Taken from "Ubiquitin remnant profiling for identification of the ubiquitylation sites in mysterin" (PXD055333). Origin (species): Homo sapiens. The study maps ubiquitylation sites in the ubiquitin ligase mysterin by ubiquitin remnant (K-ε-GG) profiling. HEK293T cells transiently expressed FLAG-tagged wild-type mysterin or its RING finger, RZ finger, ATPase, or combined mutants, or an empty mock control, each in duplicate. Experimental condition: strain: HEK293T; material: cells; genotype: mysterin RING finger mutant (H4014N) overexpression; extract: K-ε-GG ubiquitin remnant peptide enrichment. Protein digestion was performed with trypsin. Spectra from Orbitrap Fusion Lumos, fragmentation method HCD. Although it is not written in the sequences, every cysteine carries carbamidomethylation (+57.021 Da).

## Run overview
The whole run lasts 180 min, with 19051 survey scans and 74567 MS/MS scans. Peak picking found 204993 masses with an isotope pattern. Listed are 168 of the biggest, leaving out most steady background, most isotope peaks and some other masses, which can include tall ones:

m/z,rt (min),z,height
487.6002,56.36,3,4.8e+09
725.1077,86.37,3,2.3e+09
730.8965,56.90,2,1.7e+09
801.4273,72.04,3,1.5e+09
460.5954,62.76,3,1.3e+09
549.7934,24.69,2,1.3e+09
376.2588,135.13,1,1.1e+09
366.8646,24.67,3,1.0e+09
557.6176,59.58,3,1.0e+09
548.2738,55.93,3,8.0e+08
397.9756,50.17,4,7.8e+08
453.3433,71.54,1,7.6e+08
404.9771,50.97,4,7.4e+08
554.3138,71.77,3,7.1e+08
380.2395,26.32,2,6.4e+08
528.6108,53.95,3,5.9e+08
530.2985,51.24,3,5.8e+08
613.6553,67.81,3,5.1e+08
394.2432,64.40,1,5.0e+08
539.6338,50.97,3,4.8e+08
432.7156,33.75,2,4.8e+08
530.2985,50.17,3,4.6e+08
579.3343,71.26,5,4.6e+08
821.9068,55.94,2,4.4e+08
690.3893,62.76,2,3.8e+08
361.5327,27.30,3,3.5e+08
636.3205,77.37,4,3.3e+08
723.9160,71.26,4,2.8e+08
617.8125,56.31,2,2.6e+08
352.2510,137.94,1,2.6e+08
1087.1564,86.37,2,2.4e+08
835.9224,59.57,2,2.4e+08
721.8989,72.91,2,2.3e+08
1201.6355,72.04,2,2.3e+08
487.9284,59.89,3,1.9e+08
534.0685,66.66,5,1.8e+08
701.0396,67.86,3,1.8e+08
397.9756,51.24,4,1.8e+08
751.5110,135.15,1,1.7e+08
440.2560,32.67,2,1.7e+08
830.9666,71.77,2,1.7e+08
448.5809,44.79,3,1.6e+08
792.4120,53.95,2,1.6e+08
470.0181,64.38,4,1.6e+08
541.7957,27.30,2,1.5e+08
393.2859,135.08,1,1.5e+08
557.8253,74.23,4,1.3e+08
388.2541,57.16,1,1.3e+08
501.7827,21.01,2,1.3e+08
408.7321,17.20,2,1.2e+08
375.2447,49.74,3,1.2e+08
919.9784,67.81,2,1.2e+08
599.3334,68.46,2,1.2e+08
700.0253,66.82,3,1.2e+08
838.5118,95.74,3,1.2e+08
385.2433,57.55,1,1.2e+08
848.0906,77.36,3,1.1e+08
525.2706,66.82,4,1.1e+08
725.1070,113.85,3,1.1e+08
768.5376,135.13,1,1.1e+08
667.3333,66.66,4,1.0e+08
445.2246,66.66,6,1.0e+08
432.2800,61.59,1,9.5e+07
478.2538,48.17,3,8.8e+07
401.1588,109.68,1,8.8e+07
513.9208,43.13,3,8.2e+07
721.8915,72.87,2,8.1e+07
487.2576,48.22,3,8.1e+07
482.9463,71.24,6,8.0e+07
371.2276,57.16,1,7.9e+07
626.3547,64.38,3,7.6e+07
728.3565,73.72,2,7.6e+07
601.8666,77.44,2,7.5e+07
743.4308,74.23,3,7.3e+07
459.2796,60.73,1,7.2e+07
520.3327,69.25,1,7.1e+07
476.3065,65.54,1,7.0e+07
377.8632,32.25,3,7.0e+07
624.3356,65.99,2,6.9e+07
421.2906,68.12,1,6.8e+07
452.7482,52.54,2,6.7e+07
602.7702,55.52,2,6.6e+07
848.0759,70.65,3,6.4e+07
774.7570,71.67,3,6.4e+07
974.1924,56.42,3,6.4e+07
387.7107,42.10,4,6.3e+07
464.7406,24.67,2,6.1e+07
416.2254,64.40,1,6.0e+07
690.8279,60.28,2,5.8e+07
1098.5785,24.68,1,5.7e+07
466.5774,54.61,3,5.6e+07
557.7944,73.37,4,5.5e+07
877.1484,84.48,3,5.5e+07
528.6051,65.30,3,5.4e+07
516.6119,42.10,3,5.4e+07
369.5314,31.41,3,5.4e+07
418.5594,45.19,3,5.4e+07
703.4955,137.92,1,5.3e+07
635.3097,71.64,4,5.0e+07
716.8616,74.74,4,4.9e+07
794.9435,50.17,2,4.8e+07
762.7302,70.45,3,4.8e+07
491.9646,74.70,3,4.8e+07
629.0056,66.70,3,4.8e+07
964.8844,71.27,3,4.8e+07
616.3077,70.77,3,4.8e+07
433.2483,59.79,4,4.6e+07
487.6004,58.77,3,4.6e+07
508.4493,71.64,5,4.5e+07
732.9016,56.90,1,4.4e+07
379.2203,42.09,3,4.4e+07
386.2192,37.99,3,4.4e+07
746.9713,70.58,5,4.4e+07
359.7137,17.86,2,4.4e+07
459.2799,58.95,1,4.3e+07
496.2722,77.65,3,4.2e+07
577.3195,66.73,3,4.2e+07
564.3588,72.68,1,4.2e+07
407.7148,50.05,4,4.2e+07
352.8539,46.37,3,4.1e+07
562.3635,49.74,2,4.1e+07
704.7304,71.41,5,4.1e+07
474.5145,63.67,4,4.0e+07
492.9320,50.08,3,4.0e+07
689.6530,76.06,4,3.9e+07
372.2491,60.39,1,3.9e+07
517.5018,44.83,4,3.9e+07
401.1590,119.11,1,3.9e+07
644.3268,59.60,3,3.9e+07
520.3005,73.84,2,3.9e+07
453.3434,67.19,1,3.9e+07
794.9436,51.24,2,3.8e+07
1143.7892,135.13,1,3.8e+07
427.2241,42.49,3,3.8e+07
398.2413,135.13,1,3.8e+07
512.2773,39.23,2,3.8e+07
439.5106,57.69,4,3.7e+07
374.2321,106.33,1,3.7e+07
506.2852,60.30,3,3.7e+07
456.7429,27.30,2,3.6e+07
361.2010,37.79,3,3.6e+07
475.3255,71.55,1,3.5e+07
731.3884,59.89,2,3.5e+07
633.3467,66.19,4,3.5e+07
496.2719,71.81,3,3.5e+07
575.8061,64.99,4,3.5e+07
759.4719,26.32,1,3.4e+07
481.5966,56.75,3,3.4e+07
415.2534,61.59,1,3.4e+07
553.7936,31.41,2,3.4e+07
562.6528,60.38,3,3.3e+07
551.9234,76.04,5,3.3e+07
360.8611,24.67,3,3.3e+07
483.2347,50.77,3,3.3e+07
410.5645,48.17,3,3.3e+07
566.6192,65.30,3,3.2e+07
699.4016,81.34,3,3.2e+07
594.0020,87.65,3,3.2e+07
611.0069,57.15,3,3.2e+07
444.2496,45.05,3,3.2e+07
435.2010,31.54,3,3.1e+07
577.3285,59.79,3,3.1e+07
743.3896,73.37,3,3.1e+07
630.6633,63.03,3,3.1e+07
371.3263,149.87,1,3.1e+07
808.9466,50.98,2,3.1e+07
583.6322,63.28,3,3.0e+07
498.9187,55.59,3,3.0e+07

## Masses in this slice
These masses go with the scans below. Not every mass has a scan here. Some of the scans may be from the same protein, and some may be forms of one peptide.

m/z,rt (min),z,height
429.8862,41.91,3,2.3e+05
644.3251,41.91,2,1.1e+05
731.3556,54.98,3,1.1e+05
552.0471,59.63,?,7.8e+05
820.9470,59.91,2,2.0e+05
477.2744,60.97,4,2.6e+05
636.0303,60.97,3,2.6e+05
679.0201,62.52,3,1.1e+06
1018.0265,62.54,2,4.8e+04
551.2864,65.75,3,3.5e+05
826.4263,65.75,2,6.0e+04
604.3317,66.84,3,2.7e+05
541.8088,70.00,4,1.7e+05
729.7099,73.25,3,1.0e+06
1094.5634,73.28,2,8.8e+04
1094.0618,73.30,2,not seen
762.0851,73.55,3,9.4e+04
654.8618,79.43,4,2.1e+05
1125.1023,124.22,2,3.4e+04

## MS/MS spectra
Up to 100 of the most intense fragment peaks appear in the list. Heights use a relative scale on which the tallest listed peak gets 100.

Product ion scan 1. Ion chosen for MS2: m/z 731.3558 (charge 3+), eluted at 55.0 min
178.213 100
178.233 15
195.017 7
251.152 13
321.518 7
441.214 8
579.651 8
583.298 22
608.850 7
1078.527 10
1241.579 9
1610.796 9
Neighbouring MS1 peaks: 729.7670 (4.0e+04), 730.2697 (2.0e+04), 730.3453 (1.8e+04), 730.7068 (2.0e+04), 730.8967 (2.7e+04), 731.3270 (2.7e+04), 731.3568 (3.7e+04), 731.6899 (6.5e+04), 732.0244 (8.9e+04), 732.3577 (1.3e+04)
Putative peptide: HLFGQPNSAYDFK[+114.0429]TNNPK
Certainty: weak
Other contenders: HLFGQPNSAYDFKTNNPK[+114.0429] [very weak]
Too few site-determining ions to place the modification firmly.
Protein: Structural maintenance of chromosomes protein 2 (SMC2, O95347), if the peptide is right
Peak labels, assuming the first:
- 251.152: b2+
- 583.298: b5+
- 441.214: b8++

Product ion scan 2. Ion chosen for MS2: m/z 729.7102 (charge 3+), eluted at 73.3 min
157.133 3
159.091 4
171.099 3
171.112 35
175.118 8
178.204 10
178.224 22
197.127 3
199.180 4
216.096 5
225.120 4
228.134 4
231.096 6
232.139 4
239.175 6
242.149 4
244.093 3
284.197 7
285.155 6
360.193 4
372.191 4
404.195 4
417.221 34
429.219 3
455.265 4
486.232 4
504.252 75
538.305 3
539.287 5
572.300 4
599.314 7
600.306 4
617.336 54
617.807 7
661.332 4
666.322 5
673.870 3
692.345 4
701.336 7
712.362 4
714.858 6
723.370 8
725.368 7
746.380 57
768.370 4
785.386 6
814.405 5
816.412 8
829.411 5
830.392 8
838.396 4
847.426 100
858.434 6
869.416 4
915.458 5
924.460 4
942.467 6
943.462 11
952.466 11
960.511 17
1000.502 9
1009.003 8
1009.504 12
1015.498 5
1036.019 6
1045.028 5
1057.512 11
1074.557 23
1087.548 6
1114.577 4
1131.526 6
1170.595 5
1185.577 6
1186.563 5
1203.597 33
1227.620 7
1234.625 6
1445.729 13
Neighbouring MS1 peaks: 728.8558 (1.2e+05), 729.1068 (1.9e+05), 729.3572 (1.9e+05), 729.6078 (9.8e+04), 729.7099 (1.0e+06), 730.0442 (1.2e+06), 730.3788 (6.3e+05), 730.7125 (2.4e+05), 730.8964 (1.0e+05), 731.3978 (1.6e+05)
Putative peptide: VALGNTWK[+114.0429]ENLTELSGGQR
Certainty: very strong
Other contenders: none
Protein: Structural maintenance of chromosomes protein 2 (SMC2, O95347)
Peak labels:
- 175.118: y1+
- 417.221: y4+
- 504.252: y5+
- 617.336: y6+
- 746.380: y7+
- 847.426: y8+
- 960.511: y9+
- 1074.557: y10+
- 1203.597: y11+
- 1445.729: y12+
- 723.370: y12++
- 816.412: y13++
- 952.466: y16++
- 1009.003: y17++
- 171.112: b2+
- 284.197: b3+
- 455.265: b5+
- 1227.620: b10+
- 600.306: y6-NH3+
- 829.411: y8-H2O+
- 1185.577: y11-H2O+
- 1186.563: y11-NH3+
- 714.858: y12-NH3++
- 943.462: y16-H2O++
- 1000.502: y17-NH3++
- 1036.019: y18-NH3++
- 539.287: b6-NH3+
- 725.368: b7-NH3+
- 216.096: int NT
- 228.134: int NL
- 231.096: int TE
- 242.149: int ALG
- 244.093: int EN
- 285.155: int LGN
- 486.232: int K[+114.0429]EN
- 599.314: int K[+114.0429]ENL
- 159.091: imm. W
- 1009.504: y17++ iso1

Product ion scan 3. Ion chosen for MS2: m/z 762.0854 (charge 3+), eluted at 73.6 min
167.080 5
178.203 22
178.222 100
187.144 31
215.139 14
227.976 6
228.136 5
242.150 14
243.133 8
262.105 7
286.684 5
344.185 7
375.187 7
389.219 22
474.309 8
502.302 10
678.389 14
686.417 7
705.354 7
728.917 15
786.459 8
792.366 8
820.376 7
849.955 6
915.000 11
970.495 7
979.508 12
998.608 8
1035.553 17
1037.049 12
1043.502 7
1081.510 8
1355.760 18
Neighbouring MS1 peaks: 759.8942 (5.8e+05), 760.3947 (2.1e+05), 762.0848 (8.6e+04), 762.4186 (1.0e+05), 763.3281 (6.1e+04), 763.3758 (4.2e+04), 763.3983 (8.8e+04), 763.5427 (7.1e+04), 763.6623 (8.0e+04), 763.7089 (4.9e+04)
Putative peptide: TILEEEITPTIQKLK[+114.0429]EER
Certainty: very weak
Other contenders: TILEEEITPTIQK[+114.0429]LKEER [very weak]
Too few site-determining ions to place the modification firmly.
Protein: Structural maintenance of chromosomes protein 2 (SMC2, O95347), if the peptide is right
Peak labels, assuming the first:
- 1355.760: y10+
- 678.389: y10++
- 728.917: y11++
- 1035.553: y16++
- 215.139: b2+
- 970.495: y15-NH3++
- 187.144: a2+
- 344.185: int EIT

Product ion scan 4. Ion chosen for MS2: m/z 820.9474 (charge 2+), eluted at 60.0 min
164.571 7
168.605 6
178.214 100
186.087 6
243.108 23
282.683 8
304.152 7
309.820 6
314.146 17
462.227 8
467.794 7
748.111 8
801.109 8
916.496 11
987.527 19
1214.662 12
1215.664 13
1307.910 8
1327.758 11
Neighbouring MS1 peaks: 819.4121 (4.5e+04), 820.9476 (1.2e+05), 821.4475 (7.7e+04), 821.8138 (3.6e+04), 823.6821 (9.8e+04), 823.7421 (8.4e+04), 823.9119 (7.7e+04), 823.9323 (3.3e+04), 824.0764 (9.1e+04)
Putative peptide: NQALNIAWQK[+114.0429]VNK
Certainty: moderate
Other contenders: NQALNIAWQKVNK[+114.0429] [very weak]
Too few site-determining ions to place the modification firmly.
Protein: Structural maintenance of chromosomes protein 2 (SMC2, O95347)
Peak labels, assuming the first:
- 916.496: y6+
- 987.527: y7+
- 1214.662: y9+
- 1327.758: y10+
- 243.108: b2+
- 314.146: b3+
- 1215.664: y9+ iso1

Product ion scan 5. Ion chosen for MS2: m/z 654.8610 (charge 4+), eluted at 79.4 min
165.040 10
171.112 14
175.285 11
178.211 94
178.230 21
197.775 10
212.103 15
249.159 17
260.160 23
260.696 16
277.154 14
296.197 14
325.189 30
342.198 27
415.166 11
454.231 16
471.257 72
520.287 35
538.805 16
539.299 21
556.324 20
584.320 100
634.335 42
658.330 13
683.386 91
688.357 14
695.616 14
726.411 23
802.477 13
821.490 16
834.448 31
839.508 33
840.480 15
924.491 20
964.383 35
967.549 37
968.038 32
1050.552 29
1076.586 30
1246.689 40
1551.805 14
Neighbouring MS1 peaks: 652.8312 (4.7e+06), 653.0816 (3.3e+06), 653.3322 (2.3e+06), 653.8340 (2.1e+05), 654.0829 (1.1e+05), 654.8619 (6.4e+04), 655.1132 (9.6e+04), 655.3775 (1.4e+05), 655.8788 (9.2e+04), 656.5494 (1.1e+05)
Putative peptide: SRPGSVVPTTLFQGIK[+114.0429]TVNPTFR
Certainty: strong
Other contenders: none
Protein: Ubiquitin carboxyl-terminal hydrolase 33 (USP33, Q8TEY7)
Peak labels:
- 520.287: y4+
- 634.335: y5+
- 834.448: y7+
- 1076.586: y8+
- 538.805: y8++
- 1246.689: y10+
- 584.320: b6+
- 683.386: b7+
- 342.198: b7++
- 539.299: b11-H2O++
- 556.324: a6+
- 296.197: int VVP

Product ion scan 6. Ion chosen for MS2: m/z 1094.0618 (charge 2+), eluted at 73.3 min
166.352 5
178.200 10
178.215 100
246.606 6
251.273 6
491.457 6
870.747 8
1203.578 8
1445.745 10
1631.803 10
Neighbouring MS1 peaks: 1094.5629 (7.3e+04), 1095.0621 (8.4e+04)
Putative peptide: VALGNTWK[+114.0429]ENLTELSGGQR
Certainty: weak
Other contenders: none
Protein: Structural maintenance of chromosomes protein 2 (SMC2, O95347), if the peptide is right
Peak labels:
- 1203.578: y11+
- 1445.745: y12+
- 1631.803: y13+

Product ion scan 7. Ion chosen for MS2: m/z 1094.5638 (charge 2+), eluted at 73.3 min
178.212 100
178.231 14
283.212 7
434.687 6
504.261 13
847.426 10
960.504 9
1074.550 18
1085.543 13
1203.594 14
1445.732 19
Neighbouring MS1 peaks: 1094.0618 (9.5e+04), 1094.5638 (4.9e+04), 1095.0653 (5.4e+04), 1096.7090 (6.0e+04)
Putative peptide: VALGNTWK[+114.0429]ENLTELSGGQR via the M+1 peak
Certainty: strong
Other contenders: none
Protein: Structural maintenance of chromosomes protein 2 (SMC2, O95347)
Peak labels:
- 847.426: y8+
- 960.504: y9+
- 1074.550: y10+
- 1203.594: y11+
- 1445.732: y12+
- 1085.543: precursor-NH3++

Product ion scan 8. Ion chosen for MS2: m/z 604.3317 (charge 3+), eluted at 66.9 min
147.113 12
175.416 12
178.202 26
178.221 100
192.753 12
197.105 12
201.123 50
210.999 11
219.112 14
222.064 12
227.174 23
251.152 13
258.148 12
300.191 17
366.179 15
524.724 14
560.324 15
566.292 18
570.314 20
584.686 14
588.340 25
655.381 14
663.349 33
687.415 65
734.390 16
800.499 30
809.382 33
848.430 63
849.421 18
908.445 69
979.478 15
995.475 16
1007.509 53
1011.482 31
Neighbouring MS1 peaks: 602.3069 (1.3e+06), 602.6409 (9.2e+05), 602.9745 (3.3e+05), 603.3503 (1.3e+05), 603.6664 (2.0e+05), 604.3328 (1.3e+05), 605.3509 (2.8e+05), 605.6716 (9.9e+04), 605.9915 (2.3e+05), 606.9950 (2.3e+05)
Putative peptide: HLDPSLANYLVQK[+114.0429]AK
Certainty: very strong
Other contenders: none
Protein: Histone-lysine N-methyltransferase SUV39H1 (SUV39H1, O43463)
Peak labels:
- 147.113: y1+
- 588.340: y4+
- 687.415: y5+
- 800.499: y6+
- 251.152: b2+
- 366.179: b3+
- 663.349: b6+
- 734.390: b7+
- 848.430: b8+
- 1011.482: b9+
- 201.123: y2-NH3+

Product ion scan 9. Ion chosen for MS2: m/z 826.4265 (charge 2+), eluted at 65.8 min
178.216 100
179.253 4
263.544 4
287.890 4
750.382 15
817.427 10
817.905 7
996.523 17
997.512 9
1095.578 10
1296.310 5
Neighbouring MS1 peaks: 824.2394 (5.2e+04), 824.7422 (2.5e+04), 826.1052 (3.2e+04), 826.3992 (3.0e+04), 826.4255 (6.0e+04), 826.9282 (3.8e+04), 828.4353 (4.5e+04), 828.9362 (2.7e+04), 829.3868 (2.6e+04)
Putative peptide: QDK[+114.0429]AVFVPDIYSR
Certainty: strong
Other contenders: none
Protein: E3 UFM1-protein ligase 1 (UFL1, O94874)
Peak labels:
- 750.382: y6+
- 996.523: y8+
- 1095.578: y9+
- 817.427: precursor-H2O++
- 817.905: precursor-NH3++

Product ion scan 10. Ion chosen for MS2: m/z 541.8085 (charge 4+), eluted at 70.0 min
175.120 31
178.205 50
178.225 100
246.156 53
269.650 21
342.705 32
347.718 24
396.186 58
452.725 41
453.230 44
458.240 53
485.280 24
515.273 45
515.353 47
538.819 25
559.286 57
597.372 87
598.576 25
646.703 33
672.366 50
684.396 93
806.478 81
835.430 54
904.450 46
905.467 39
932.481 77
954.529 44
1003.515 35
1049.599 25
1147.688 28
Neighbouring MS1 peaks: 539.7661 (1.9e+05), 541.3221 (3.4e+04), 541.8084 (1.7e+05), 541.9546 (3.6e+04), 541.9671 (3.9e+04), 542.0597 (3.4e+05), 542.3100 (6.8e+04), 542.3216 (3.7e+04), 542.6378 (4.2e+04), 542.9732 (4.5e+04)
Putative peptide: IPEDQHALLVK[+114.0429]YQGLVVK
Certainty: strong
Other contenders: none
Protein: E3 UFM1-protein ligase 1 (UFL1, O94874)
Peak labels:
- 515.353: y5+
- 806.478: y7+
- 1147.688: y9+
- 396.186: b7++
- 904.450: b8+
- 452.725: b8++
- 453.230: b8++ iso1

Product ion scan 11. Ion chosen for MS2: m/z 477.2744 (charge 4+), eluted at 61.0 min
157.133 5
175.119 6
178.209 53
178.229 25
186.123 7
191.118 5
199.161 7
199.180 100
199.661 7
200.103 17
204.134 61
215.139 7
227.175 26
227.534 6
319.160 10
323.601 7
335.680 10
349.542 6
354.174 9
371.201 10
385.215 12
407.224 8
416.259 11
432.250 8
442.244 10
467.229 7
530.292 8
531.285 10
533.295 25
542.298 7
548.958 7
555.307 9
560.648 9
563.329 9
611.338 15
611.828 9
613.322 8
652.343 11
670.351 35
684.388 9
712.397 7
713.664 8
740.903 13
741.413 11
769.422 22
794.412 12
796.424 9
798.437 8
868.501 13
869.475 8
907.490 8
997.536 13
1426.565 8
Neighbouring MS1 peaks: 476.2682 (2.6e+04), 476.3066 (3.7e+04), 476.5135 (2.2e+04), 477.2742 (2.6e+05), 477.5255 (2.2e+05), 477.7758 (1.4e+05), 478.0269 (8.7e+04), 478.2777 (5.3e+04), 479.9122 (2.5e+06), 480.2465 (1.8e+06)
Putative peptide: LIAQK[+114.0429]QLEVVHTLDGK
Certainty: very strong
Other contenders: none
Protein: E3 UFM1-protein ligase 1 (UFL1, O94874)
Peak labels:
- 204.134: y2+
- 319.160: y3+
- 432.250: y4+
- 533.295: y5+
- 670.351: y6+
- 335.680: y6++
- 769.422: y7+
- 385.215: y7++
- 868.501: y8+
- 997.536: y9+
- 740.903: y12++
- 560.648: y14+++
- 227.175: b2+
- 186.123: y2-H2O+
- 652.343: y6-H2O+
- 611.338: y11-NH3++
- 796.424: y13-NH3++
- 199.180: a2+
- 200.103: int AQ
- 215.139: int TL
- 442.244: int AQK[+114.0429]
- 467.229: int HTLD

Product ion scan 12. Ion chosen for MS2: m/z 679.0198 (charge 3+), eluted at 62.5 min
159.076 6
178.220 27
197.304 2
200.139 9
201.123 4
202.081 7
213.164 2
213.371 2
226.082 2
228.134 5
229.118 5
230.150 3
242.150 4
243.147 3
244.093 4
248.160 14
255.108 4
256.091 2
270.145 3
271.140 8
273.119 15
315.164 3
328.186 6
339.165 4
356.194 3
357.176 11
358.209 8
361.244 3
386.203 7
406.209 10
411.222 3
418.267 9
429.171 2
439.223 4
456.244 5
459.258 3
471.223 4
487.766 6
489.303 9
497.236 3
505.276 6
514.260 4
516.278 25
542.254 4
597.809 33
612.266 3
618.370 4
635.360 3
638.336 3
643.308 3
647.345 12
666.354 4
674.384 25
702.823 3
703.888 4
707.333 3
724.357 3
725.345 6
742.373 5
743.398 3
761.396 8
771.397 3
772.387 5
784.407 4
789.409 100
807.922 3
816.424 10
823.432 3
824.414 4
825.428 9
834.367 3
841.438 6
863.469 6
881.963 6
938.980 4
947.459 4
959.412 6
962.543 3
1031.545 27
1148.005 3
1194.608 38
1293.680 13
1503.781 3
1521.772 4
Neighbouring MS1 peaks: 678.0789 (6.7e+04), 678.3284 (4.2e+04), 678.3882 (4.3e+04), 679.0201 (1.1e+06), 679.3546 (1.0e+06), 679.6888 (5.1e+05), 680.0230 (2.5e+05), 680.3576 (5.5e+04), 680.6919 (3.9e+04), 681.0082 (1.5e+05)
Putative peptide: ASNLQDLVYK[+114.0429]N[+0.9840]GQAGITK
Certainty: strong
Other contenders: none
Protein: Structural maintenance of chromosomes protein 2 (SMC2, O95347)
Peak labels:
- 248.160: y2+
- 361.244: y3+
- 418.267: y4+
- 489.303: y5+
- 674.384: y7+
- 789.409: y8+
- 1031.545: y9+
- 516.278: y9++
- 1194.608: y10+
- 597.809: y10++
- 1293.680: y11+
- 647.345: y11++
- 703.888: y12++
- 1521.772: y13+
- 761.396: y13++
- 825.428: y14++
- 881.963: y15++
- 938.980: y16++
- 159.076: b2+
- 273.119: b3+
- 386.203: b4+
- 514.260: b5+
- 742.373: b7+
- 841.438: b8+
- 230.150: y2-H2O+
- 201.123: y4-NH3++
- 771.397: y8-H2O+
- 772.387: y8-NH3+
- 638.336: y11-H2O++
- 1503.781: y13-H2O+
- 816.424: y14-H2O++
- 255.108: b3-H2O+
- 256.091: b3-NH3+
- 497.236: b5-NH3+
- 612.266: b6-NH3+
- 724.357: b7-H2O+
- 725.345: b7-NH3+
- 823.432: b8-H2O+
- 824.414: b8-NH3+
- 358.209: a4+
- 200.139: int NL-CO
- 202.081: int SN
- 228.134: int NL
- 229.118: int DL
- 242.150: int LQ
- 244.093: int QD
- 315.164: int SNL
- 328.186: int DLV
- 356.194: int NLQ
- 357.176: int LQD
- 406.209: int YK[+114.0429]
- 456.244: int QDLV
- 505.276: int VYK[+114.0429]

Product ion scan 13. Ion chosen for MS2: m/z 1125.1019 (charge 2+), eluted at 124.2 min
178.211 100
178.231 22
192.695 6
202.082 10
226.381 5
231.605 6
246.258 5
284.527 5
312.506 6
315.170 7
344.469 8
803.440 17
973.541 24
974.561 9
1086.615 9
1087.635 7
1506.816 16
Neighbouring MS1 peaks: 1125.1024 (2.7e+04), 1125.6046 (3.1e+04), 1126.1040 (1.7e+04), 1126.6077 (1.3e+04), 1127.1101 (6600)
Putative peptide: SNILDSICFLLGISNLSQVR
Certainty: strong
Other contenders: none
Protein: Structural maintenance of chromosomes protein 2 (SMC2, O95347)
Peak labels:
- 803.440: y7+
- 973.541: y9+
- 1086.615: y10+
- 1506.816: y13+
- 202.082: b2+
- 315.170: b3+

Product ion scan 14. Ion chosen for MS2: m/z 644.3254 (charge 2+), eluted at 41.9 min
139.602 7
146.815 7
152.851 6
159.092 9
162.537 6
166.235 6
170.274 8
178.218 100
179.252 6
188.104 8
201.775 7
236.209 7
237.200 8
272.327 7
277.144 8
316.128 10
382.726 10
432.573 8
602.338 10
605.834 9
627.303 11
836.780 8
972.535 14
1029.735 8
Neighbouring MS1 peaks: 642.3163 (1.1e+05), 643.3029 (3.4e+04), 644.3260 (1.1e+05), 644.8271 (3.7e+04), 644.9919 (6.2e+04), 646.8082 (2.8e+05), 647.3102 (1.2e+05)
Putative peptide: WEQELNAK[+114.0429]R
Certainty: strong
Other contenders: none
Protein: Histone-lysine N-methyltransferase SUV39H1 (SUV39H1, O43463)
Peak labels:
- 602.338: y4+
- 972.535: y7+
- 316.128: b2+
- 159.092: imm. W

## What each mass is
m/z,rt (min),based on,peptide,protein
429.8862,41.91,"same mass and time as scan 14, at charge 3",WEQELNAK[+114.0429]R,SUV39H1
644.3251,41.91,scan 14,WEQELNAK[+114.0429]R,SUV39H1
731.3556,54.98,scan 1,HLFGQPNSAYDFK[+114.0429]TNNPK (uncertain),"SMC2, if the peptide is right"
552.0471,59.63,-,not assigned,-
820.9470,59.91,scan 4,NQALNIAWQK[+114.0429]VNK (site uncertain),SMC2
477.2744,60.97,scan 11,LIAQK[+114.0429]QLEVVHTLDGK,UFL1
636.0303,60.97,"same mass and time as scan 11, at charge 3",LIAQK[+114.0429]QLEVVHTLDGK,UFL1
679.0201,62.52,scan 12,ASNLQDLVYK[+114.0429]N[+0.9840]GQAGITK,SMC2
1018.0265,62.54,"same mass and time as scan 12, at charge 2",ASNLQDLVYK[+114.0429]N[+0.9840]GQAGITK,SMC2
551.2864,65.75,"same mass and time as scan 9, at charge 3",QDK[+114.0429]AVFVPDIYSR,UFL1
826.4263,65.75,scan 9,QDK[+114.0429]AVFVPDIYSR,UFL1
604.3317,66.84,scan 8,HLDPSLANYLVQK[+114.0429]AK,SUV39H1
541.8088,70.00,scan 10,IPEDQHALLVK[+114.0429]YQGLVVK,UFL1
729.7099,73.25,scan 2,VALGNTWK[+114.0429]ENLTELSGGQR,SMC2
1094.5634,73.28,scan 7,VALGNTWK[+114.0429]ENLTELSGGQR via the M+1 peak,SMC2
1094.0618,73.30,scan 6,VALGNTWK[+114.0429]ENLTELSGGQR (uncertain),"SMC2, if the peptide is right"
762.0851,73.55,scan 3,TILEEEITPTIQKLK[+114.0429]EER (only a guess),"SMC2, if the peptide is right"
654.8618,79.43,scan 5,SRPGSVVPTTLFQGIK[+114.0429]TVNPTFR,USP33
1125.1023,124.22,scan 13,SNILDSICFLLGISNLSQVR,SMC2

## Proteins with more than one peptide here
- Scans 2, 4, 7, 12 and 13: 4 peptides of Structural maintenance of chromosomes protein 2 (SMC2, O95347). These scans cover residues 39-76, 1027-1039 and 1072-1090 of its 1197 residues. Scans 1, 3 and 6 may belong here too.
- Scans 8 and 14: 2 peptides of Histone-lysine N-methyltransferase SUV39H1 (SUV39H1, O43463). These scans cover residues 109-123 and 131-139 of its 412 residues.
- Scans 9, 10 and 11: 3 peptides of E3 UFM1-protein ligase 1 (UFL1, O94874). These scans cover residues 39-54, 239-251 and 720-737 of its 794 residues.